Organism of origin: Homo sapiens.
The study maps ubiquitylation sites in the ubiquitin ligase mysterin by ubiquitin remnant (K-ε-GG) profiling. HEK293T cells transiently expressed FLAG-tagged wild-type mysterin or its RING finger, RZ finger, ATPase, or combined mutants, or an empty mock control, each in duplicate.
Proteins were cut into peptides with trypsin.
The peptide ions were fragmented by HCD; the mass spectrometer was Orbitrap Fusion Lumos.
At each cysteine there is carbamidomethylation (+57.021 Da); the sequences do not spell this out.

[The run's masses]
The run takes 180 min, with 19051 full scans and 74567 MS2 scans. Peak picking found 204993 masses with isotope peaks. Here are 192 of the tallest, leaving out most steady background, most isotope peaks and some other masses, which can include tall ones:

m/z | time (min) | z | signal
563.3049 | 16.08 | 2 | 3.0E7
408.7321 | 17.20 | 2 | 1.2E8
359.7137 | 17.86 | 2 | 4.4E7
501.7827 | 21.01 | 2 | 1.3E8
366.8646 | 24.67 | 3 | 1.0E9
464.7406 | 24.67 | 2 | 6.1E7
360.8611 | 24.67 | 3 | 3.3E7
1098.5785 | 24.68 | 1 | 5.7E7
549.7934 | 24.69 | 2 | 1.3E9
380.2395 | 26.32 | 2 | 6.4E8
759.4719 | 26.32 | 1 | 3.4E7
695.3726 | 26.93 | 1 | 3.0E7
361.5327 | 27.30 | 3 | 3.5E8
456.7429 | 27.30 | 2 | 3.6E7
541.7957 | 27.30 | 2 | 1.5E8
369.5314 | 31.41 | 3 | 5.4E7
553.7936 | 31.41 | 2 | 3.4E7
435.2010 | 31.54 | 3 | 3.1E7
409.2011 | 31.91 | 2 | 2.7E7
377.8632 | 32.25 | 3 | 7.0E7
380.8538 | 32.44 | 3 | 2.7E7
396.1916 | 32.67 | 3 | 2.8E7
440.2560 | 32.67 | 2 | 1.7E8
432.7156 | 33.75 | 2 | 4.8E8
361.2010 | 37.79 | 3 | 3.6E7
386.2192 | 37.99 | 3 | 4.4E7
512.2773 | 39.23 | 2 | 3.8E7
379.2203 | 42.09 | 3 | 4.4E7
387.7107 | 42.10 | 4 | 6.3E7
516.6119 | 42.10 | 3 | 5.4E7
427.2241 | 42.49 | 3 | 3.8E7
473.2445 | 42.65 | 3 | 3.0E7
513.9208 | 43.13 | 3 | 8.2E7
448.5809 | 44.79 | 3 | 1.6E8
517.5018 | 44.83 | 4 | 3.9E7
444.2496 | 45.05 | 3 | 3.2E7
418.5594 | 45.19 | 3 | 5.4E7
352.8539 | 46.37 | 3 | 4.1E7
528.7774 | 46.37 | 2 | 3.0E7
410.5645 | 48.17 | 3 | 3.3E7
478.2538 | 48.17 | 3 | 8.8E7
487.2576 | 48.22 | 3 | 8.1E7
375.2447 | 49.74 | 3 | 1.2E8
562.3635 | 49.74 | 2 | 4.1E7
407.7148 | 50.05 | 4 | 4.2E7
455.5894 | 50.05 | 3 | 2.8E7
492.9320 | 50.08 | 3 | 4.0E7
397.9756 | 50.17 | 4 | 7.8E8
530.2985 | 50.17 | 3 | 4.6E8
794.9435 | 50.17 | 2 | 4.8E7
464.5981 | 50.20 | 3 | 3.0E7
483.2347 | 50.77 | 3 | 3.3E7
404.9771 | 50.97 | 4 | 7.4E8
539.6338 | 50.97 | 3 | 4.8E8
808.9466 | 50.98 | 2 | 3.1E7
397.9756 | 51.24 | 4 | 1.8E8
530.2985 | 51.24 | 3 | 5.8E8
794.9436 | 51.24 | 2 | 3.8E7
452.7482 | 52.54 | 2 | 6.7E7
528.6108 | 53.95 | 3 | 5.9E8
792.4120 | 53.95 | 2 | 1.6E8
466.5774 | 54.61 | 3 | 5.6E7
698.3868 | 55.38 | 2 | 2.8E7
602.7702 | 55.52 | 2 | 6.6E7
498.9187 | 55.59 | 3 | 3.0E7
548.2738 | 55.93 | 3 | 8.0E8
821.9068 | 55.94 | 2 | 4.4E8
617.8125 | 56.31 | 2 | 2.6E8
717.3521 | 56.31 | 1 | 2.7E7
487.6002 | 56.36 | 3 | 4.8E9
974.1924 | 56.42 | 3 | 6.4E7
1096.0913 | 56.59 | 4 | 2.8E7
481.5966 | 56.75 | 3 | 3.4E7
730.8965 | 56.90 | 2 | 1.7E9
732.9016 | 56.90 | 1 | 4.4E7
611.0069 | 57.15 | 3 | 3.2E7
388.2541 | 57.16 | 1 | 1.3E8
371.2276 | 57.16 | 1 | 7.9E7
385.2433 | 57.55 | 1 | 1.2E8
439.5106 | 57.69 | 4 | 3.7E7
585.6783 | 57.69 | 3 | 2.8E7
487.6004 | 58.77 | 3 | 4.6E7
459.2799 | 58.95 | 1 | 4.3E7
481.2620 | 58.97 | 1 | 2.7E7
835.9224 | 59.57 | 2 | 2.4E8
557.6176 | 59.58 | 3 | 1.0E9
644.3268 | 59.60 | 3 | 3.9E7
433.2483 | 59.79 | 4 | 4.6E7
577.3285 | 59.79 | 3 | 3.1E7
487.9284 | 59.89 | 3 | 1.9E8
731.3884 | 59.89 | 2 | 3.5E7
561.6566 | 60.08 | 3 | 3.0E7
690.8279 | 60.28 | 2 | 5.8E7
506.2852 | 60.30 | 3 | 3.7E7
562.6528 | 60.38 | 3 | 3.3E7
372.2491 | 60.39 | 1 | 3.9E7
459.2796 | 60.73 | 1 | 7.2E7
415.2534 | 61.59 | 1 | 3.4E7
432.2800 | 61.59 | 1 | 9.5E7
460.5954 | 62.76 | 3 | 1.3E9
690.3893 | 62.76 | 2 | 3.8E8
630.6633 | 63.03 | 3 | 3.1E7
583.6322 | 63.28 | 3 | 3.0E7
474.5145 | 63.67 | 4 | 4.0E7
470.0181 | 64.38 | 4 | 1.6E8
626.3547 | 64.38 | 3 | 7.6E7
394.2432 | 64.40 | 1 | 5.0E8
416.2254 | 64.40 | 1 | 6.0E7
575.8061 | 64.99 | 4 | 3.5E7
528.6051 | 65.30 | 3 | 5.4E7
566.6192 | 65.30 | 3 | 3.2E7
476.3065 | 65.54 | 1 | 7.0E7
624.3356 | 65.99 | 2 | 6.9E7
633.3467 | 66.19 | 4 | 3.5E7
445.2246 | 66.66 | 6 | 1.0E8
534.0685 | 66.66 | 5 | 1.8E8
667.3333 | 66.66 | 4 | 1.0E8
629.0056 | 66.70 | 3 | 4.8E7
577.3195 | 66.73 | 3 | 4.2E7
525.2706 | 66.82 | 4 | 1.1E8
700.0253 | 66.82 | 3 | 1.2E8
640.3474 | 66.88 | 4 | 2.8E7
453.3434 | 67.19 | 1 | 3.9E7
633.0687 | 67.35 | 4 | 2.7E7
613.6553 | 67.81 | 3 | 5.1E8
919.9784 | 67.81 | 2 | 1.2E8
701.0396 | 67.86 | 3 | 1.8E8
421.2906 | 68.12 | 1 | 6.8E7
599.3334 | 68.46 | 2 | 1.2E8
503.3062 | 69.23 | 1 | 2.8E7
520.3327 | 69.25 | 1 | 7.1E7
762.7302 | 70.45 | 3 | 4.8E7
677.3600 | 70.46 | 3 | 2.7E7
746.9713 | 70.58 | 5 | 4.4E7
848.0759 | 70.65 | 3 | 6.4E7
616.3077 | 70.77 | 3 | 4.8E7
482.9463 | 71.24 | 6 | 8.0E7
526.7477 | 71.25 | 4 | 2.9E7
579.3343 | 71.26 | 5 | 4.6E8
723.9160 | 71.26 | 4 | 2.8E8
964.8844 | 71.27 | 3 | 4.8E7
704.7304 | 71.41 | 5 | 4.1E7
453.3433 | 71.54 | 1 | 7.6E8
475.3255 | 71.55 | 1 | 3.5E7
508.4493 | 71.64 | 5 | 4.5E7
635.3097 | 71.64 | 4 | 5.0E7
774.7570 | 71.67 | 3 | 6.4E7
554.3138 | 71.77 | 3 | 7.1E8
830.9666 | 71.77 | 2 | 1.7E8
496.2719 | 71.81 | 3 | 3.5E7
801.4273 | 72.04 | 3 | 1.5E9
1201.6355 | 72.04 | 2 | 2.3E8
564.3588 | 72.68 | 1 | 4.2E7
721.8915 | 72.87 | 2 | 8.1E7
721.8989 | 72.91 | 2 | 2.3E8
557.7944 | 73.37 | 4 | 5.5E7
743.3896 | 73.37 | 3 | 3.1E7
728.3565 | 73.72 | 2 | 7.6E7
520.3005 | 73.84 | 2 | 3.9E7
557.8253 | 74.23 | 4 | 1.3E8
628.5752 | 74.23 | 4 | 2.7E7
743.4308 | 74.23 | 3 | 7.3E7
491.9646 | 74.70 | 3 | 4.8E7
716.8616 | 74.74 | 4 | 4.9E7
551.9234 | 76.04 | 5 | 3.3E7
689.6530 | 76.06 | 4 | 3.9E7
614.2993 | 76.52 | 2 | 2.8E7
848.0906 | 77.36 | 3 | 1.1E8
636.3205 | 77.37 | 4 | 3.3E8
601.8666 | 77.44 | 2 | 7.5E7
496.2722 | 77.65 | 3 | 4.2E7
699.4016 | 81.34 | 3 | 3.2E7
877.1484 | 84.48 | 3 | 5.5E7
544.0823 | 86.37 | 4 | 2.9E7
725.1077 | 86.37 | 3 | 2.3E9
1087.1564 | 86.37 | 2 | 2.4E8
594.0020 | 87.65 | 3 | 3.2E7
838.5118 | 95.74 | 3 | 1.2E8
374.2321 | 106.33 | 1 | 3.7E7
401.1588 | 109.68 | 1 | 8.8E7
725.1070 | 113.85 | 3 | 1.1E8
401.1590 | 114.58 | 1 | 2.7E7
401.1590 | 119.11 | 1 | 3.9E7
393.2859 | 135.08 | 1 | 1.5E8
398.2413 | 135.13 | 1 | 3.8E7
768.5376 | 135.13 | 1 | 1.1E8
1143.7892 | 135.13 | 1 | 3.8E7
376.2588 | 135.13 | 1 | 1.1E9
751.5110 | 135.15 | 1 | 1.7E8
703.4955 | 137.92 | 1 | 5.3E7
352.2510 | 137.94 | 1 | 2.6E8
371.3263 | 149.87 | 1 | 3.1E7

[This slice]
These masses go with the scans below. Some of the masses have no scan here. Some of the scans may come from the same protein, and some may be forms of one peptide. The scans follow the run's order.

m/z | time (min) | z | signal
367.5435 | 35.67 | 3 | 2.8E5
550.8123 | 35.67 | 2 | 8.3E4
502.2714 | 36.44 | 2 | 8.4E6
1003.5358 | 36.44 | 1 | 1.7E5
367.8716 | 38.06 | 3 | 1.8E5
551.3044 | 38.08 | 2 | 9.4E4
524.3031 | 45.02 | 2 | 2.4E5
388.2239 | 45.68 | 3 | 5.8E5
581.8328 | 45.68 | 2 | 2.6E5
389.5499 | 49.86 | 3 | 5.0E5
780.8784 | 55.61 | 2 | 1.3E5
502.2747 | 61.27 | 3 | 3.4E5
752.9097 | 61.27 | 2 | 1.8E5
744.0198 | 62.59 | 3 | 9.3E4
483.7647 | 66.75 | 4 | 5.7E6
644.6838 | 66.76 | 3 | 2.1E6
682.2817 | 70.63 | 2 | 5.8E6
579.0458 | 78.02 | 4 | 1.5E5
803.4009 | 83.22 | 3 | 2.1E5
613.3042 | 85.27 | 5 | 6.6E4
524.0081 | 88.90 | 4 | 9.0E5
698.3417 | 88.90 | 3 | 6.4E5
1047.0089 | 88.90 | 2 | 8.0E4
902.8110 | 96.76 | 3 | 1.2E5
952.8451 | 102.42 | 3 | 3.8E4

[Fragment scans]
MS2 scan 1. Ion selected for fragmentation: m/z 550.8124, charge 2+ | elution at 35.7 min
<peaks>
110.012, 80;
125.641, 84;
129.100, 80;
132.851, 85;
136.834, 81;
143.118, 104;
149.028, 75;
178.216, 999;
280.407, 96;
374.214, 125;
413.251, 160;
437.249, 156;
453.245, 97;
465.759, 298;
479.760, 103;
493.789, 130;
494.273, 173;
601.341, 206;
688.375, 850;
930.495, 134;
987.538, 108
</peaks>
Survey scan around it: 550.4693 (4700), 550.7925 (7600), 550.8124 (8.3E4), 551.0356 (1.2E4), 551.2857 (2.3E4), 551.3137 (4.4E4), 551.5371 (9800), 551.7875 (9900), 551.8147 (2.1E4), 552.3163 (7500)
Marked peaks: 143.12: a(2); 374.21: y(3); 413.25: b(3); 465.76: y(7)++; 494.27: y(8)++; 601.34: y(5); 688.38: y(6); 987.54: y(8)
Suggested sequence: LGK[+114.0429]SNIQAR
Reliability: almost certain

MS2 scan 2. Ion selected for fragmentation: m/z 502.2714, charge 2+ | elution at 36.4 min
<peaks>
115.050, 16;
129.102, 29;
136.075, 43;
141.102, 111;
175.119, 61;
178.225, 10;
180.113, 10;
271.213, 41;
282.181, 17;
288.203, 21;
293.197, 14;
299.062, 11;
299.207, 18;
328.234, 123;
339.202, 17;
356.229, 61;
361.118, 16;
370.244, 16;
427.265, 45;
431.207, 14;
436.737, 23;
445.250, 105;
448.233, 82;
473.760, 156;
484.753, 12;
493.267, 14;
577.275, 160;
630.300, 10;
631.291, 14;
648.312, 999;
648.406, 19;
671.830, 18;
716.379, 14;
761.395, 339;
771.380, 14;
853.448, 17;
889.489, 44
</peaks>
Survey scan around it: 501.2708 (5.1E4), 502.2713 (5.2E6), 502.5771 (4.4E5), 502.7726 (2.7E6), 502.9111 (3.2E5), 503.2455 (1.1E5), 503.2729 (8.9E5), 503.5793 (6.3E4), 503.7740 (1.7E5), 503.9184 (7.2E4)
Marked peaks: 175.12: y(1); 288.20: y(2); 328.23: a(2); 339.20: b(2)-NH3; 356.23: b(2); 361.12: int(AEC); 427.27: b(3); 431.21: y(3)-NH3; 448.23: y(3); 493.27: prec-H2O++; 577.28: y(4); 630.30: y(5)-H2O; 631.29: y(5)-NH3; 648.31: y(5); 761.40: y(6)
Suggested sequence: K[+114.0429]LAECIR
Reliability: almost certain

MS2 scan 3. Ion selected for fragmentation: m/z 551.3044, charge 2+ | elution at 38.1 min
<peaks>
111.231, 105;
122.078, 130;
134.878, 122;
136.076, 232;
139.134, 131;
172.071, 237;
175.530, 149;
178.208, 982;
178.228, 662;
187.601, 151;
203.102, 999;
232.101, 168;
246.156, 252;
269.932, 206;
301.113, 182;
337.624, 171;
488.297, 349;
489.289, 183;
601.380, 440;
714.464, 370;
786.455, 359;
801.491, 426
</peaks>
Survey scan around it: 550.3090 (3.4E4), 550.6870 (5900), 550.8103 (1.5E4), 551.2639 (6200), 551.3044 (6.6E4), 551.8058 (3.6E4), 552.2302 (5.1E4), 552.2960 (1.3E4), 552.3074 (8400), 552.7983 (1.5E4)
Marked peaks: 172.07: b(2); 246.16: y(2); 301.11: b(3); 488.30: y(3); 601.38: y(4); 714.46: y(5); 801.49: y(6)
Suggested sequence: GNESLLK[+114.0429]AR
Reliability: almost certain

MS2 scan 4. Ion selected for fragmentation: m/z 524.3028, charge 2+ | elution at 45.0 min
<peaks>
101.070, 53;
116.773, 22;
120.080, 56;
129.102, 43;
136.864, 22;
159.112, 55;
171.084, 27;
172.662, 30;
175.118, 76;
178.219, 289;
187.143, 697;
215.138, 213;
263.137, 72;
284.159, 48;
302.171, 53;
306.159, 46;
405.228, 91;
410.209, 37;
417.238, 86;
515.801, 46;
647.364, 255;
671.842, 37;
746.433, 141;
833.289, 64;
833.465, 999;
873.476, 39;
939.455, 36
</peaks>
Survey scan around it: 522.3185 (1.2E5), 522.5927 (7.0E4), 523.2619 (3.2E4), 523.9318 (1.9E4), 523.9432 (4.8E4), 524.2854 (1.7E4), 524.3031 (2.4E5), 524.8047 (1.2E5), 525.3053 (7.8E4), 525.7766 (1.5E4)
Marked peaks: 175.12: y(1); 187.14: a(2); 215.14: b(2); 284.16: b(3)-H2O; 302.17: b(3); 306.16: y(2); 405.23: y(3); 417.24: y(6)++; 647.36: y(4); 746.43: y(5); 833.47: y(6)
Suggested sequence: TLSVK[+114.0429]VMR
Reliability: almost certain

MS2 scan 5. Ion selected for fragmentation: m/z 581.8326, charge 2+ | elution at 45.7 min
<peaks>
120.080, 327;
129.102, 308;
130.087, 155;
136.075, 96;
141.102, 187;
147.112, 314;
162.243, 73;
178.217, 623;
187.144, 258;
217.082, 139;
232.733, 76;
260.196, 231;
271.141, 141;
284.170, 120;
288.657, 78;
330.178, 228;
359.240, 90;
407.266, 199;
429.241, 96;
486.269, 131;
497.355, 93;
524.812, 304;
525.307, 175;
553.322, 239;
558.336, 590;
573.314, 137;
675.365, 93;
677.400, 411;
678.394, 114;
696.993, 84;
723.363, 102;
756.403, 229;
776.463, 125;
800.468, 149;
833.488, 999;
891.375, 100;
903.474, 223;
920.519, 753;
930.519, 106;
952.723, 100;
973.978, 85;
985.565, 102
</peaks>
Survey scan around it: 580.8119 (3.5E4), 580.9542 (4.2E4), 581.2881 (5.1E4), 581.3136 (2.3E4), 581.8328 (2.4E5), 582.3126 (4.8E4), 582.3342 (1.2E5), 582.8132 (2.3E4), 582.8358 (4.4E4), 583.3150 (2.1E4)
Marked peaks: 120.08: imm(F); 129.10: y(1)-H2O; 130.09: y(1)-NH3; 147.11: y(1); 260.20: y(2); 271.14: int(VGN); 330.18: b(2); 407.27: y(3); 486.27: b(4); 573.31: prec-NH3++; 677.40: y(6); 756.40: b(7); 776.46: y(7); 833.49: y(8); 903.47: b(8); 920.52: y(9)
Suggested sequence: K[+114.0429]SGVGNVFIK
Reliability: almost certain

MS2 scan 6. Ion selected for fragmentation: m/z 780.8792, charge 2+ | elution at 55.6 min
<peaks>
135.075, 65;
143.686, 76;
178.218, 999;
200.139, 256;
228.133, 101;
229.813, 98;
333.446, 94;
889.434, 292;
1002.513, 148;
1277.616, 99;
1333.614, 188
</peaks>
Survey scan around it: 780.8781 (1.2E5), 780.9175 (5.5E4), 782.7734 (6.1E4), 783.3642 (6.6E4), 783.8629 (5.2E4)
Marked peaks: 200.14: a(2); 228.13: b(2); 889.43: y(6); 1002.51: y(7); 1333.61: y(10)
Suggested sequence: NLDDTIDDEK[+114.0429]LR
Reliability: highly likely

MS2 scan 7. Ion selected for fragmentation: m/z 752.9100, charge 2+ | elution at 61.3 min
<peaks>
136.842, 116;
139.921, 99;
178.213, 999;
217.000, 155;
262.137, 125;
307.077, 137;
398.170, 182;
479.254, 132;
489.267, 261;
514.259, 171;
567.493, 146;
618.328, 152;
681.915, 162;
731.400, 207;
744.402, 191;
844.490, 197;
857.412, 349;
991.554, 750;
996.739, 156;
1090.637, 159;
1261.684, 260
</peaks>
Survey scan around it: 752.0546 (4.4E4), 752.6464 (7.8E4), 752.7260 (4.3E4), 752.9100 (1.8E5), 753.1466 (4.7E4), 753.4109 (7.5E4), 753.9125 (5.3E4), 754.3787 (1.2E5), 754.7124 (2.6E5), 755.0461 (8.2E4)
Marked peaks: 262.14: y(2); 398.17: b(5)-NH3; 489.27: y(4); 514.26: b(6); 731.40: y(5); 744.40: prec-NH3++; 844.49: y(6); 991.55: y(7); 1090.64: y(8); 1261.68: y(10)
Suggested sequence: SGVGNVFIK[+114.0429]NLDK
Reliability: almost certain

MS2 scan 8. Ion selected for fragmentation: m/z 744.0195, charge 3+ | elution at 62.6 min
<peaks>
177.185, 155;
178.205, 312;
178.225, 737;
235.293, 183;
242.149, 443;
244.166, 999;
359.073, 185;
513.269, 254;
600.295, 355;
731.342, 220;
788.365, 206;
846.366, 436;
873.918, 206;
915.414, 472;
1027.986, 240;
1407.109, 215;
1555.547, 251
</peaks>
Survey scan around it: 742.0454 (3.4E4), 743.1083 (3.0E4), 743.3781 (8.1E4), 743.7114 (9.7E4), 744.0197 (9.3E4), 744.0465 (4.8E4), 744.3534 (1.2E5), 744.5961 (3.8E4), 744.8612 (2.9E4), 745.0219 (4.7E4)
Marked peaks: 242.15: b(2); 244.17: y(2); 513.27: y(5); 600.30: y(6); 731.34: y(7); 788.37: y(13)-NH3++; 846.37: y(8); 873.92: y(15)++
Suggested sequence: LQQNPGK[+114.0429]FDELDMSPGDPK
Reliability: highly likely

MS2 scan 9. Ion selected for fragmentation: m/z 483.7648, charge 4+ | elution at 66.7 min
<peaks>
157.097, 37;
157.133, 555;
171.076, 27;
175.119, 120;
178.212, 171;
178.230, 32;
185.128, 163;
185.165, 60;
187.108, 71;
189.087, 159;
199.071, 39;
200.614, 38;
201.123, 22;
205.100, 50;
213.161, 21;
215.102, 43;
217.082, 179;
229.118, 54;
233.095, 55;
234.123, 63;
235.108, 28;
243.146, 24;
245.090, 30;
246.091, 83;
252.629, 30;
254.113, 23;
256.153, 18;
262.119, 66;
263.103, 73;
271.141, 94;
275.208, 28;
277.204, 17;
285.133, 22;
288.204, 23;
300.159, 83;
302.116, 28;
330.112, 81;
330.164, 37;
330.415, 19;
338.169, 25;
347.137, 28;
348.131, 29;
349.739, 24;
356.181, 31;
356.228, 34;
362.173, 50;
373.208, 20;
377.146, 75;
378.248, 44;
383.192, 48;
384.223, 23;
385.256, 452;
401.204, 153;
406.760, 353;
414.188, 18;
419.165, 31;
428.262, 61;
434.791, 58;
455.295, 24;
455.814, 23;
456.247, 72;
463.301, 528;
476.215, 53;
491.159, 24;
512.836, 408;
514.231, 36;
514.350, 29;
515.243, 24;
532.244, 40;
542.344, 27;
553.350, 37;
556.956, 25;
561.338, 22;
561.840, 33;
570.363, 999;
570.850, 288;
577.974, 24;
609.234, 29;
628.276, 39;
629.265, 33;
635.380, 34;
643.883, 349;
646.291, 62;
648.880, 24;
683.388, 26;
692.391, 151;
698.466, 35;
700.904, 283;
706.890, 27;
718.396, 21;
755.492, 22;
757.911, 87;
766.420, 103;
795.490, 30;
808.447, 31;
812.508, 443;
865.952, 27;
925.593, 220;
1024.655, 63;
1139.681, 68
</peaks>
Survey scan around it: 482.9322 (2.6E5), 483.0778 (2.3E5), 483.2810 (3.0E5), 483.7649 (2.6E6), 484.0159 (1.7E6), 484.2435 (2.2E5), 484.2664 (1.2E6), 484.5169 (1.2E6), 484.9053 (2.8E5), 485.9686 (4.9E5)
Marked peaks: 157.13: a(2); 175.12: y(1); 185.13: b(2); 185.17: int(VI-CO); 187.11: int(DV-CO); 189.09: int(DT-CO); 199.07: int(DT-H2O); 201.12: int(LD-CO); 205.10: int(TM-CO); 213.16: int(VI); 215.10: int(DV); 217.08: int(DT); 229.12: int(LD); 233.10: int(TM); 234.12: int(NF-CO); 235.11: int(FD-CO); 246.09: int(MN); 262.12: int(NF); 263.10: int(FD); 288.20: y(2); 300.16: b(3); 330.16: int(LDT); 347.14: int(TMN); 356.23: int(IK[+114.0429]); 362.17: int(FDV); 373.21: a(4); 377.15: int(NFD); 383.19: b(4)-H2O; 385.26: y(3); 401.20: b(4); 406.76: y(6)++; 428.26: int(K[+114.0429]GK); 455.30: int(VIK[+114.0429]); 463.30: y(7)++; 476.22: int(NFDV); 512.84: y(8)++; 514.23: b(5)-H2O; 532.24: b(5); 553.35: y(5)-NH3; 561.34: y(9)-H2O++; 561.84: y(9)-NH3++; 628.28: b(6)-H2O; 629.27: b(6)-NH3; 643.88: y(10)++; 646.29: b(6); 692.39: y(11)-NH3++; 700.90: y(11)++; 757.91: y(12)-NH3++; 766.42: y(12)++; 795.49: y(6)-NH3; 812.51: y(6); 865.95: y(14)-NH3++; 925.59: y(7); 1024.66: y(8); 1139.68: y(9)
Suggested sequence: ALDTMNFDVIK[+114.0429]GKPIR
Reliability: almost certain

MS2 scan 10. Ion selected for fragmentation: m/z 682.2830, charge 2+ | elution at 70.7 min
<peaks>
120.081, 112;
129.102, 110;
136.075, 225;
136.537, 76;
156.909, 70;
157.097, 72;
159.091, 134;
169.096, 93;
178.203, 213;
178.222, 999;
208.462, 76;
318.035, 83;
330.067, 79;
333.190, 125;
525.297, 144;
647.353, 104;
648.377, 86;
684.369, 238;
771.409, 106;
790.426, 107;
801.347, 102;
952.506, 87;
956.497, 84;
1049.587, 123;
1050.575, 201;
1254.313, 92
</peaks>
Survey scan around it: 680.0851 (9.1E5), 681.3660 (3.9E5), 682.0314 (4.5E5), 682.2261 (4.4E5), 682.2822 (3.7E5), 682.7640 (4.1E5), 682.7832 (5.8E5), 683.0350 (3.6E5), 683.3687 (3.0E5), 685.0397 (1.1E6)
Marked peaks: 120.08: imm(F); 333.19: y(3)
Suggested sequence: FDSTFM[+15.9949]NGDSAR
Reliability: about even

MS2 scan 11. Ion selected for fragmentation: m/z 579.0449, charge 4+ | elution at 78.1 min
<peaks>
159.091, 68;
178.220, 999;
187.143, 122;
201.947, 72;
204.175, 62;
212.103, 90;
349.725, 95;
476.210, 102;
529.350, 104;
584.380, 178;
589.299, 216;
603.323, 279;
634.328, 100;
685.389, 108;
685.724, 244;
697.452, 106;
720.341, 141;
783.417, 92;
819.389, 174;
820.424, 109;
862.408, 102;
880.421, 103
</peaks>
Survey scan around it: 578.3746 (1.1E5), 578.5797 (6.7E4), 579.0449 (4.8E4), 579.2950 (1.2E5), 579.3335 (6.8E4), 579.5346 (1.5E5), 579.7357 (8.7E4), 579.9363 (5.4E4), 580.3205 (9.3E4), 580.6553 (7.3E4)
Marked peaks: 476.21: y(4); 589.30: b(5); 720.34: y(6); 862.41: b(8)-H2O; 880.42: b(8)
Suggested sequence: KEFSPFGSITSAK[+114.0429]VMLEDGR
Reliability: highly likely
Other contenders: K[+114.0429]EFSPFGSITSAKVMLEDGR [less likely]

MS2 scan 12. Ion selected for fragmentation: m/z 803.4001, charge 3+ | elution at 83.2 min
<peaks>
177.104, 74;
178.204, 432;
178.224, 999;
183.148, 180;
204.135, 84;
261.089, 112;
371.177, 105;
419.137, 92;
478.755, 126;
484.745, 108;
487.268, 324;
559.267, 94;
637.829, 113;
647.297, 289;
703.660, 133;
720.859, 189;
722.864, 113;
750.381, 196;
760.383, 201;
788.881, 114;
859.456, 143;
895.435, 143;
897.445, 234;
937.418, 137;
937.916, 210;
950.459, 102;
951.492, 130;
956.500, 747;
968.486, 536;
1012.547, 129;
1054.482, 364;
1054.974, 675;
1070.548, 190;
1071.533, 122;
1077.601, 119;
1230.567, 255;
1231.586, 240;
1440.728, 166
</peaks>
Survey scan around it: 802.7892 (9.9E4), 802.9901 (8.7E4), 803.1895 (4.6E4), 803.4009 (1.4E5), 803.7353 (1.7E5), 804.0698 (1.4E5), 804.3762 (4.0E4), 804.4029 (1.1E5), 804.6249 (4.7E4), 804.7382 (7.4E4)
Marked peaks: 204.14: y(2); 371.18: int(PIC); 478.76: y(8)++; 484.75: b(8)++; 487.27: y(4); 647.30: y(5); 720.86: y(12)++; 750.38: b(6); 760.38: y(6); 859.46: y(7); 897.45: b(7); 956.50: y(8); 968.49: b(8); 1070.55: y(9); 1230.57: y(10); 1440.73: y(12)
Suggested sequence: YK[+114.0429]SVSAFAPICNPVLCPWGK
Reliability: almost certain

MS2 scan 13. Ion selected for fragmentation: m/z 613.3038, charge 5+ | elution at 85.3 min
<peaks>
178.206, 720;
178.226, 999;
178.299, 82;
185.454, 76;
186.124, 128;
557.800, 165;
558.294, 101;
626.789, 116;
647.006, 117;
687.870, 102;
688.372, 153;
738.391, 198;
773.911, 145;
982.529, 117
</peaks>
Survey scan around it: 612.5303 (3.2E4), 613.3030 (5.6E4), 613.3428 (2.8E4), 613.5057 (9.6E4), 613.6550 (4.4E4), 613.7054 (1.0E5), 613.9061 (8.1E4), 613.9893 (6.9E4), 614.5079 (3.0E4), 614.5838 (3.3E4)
Marked peaks: 557.80: y(9)++; 687.87: y(11)++; 688.37: y(11)++ 13C; 738.39: y(12)++; 773.91: y(13)++
Suggested sequence: LQEGYDHSYYFIATFITDHIRHHAK
Reliability: about even

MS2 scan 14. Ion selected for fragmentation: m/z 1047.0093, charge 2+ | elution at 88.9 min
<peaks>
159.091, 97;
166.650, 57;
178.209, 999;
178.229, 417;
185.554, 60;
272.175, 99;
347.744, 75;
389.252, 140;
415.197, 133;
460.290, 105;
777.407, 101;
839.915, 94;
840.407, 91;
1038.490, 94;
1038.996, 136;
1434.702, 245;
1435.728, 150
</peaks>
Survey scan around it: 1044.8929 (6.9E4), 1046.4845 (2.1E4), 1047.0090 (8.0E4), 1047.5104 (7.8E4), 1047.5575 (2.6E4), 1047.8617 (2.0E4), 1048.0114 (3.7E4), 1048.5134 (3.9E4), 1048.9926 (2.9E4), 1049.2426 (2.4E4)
Marked peaks: 159.09: imm(W); 272.18: a(2); 389.25: y(2); 415.20: b(3); 460.29: y(3); 777.41: y(5); 839.92: y(12)++; 1038.49: prec-NH3++; 1039.00: prec-NH3++ 13C; 1434.70: y(10)
Suggested sequence: WLDMLNNWDKWMAK[+114.0429]K
Reliability: highly likely

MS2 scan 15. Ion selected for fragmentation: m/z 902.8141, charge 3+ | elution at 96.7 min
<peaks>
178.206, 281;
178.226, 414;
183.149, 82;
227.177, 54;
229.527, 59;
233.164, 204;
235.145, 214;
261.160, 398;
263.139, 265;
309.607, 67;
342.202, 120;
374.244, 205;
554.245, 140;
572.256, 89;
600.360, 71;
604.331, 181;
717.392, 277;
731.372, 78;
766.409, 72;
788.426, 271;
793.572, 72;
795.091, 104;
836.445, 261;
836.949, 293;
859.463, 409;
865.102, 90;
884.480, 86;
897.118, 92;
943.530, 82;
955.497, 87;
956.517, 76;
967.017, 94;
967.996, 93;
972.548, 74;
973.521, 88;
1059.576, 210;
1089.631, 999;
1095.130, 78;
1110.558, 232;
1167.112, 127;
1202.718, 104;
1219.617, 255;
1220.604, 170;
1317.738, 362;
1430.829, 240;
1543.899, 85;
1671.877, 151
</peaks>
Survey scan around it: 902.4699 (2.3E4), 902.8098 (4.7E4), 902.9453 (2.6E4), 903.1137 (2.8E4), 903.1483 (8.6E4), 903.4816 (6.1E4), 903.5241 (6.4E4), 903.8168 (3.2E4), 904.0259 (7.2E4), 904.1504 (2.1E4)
Marked peaks: 233.16: a(2); 261.16: b(2); 374.24: b(3); 717.39: y(7); 731.37: y(13)++; 788.43: y(8); 836.45: y(15)++; 836.95: y(15)++ 13C; 859.46: y(9); 967.02: y(18)++; 972.55: y(10); 1059.58: y(11); 1110.56: y(21)++; 1167.11: y(22)++; 1219.62: y(12); 1671.88: y(15)
Suggested sequence: LFILGTEGGFPLK[+114.0429]CSLAAGEAALTR
Reliability: almost certain

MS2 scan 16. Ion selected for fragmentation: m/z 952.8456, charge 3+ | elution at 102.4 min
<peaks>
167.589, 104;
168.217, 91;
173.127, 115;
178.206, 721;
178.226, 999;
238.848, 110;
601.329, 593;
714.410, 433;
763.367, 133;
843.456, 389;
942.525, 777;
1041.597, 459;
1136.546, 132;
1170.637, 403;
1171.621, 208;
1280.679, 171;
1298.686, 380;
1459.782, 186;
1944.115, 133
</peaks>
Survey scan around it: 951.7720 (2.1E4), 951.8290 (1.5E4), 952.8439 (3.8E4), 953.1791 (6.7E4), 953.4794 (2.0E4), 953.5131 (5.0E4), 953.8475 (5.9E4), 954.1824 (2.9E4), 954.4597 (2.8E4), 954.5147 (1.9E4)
Marked peaks: 173.13: a(2); 601.33: y(5); 714.41: y(6); 843.46: y(7); 942.53: y(8); 1041.60: y(9); 1170.64: y(10); 1280.68: y(11)-H2O; 1298.69: y(11); 1459.78: b(12)
Suggested sequence: SLSPK[+114.0429]IMQEAFLVQEVVELPVTER
Reliability: highly likely

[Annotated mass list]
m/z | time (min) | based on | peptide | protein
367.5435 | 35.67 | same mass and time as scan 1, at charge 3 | LGK[+114.0429]SNIQAR | CHTOP
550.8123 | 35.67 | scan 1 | LGK[+114.0429]SNIQAR | CHTOP
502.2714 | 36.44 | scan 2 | K[+114.0429]LAECIR | SAMM50
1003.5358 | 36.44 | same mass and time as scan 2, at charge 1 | K[+114.0429]LAECIR | SAMM50
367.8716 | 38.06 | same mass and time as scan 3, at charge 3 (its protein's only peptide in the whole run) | GNESLLK[+114.0429]AR | SIX4 (rests on one peptide)
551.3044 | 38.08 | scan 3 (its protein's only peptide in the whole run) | GNESLLK[+114.0429]AR | SIX4 (rests on one peptide)
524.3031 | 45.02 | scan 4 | TLSVK[+114.0429]VMR | PABPC4
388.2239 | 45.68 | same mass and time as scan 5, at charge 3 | K[+114.0429]SGVGNVFIK | PABPC4 (or a close relative)
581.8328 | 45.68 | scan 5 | K[+114.0429]SGVGNVFIK | PABPC4 (or a close relative)
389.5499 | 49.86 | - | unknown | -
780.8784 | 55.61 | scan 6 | NLDDTIDDEK[+114.0429]LR | PABPC4 (or a close relative)
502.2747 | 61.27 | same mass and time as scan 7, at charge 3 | SGVGNVFIK[+114.0429]NLDK | PABPC4
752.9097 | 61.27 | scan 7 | SGVGNVFIK[+114.0429]NLDK | PABPC4
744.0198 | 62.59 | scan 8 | LQQNPGK[+114.0429]FDELDMSPGDPK | TBC1D10A
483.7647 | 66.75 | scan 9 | ALDTMNFDVIK[+114.0429]GKPIR | PABPC4
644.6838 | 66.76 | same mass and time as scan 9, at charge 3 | ALDTMNFDVIK[+114.0429]GKPIR | PABPC4
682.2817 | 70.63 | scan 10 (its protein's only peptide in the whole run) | FDSTFM[+15.9949]NGDSAR (uncertain) | ZNF592, if the peptide is right (rests on one peptide)
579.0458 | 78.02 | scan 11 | KEFSPFGSITSAK[+114.0429]VMLEDGR (site uncertain) | PABPC4
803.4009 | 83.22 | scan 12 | YK[+114.0429]SVSAFAPICNPVLCPWGK | ESD
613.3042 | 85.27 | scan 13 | LQEGYDHSYYFIATFITDHIRHHAK (uncertain) | ESD, if the peptide is right
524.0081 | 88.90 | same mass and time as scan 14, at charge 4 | WLDMLNNWDKWMAK[+114.0429]K | TBC1D10A
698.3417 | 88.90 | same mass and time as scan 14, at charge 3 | WLDMLNNWDKWMAK[+114.0429]K | TBC1D10A
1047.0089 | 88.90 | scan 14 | WLDMLNNWDKWMAK[+114.0429]K | TBC1D10A
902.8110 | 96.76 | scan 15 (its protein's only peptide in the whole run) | LFILGTEGGFPLK[+114.0429]CSLAAGEAALTR | DYNC2I2 (rests on one peptide)
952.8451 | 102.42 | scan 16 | SLSPK[+114.0429]IMQEAFLVQEVVELPVTER | TBC1D10A

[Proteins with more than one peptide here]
- Scans 4, 5, 6, 7, 9 and 11: 6 peptides of Polyadenylate-binding protein 4 (PABPC4, Q13310). These scans cover residues 68-83, 95-108, 217-224 and 300-331 of its 644 residues. 2 of the peptides could also come from a close relative.
- Scans 8, 14 and 16: 3 peptides of TBC1 domain family member 10A (TBC1D10A, Q9BXI6). These scans cover residues 86-100, 131-149 and 336-359 of its 508 residues.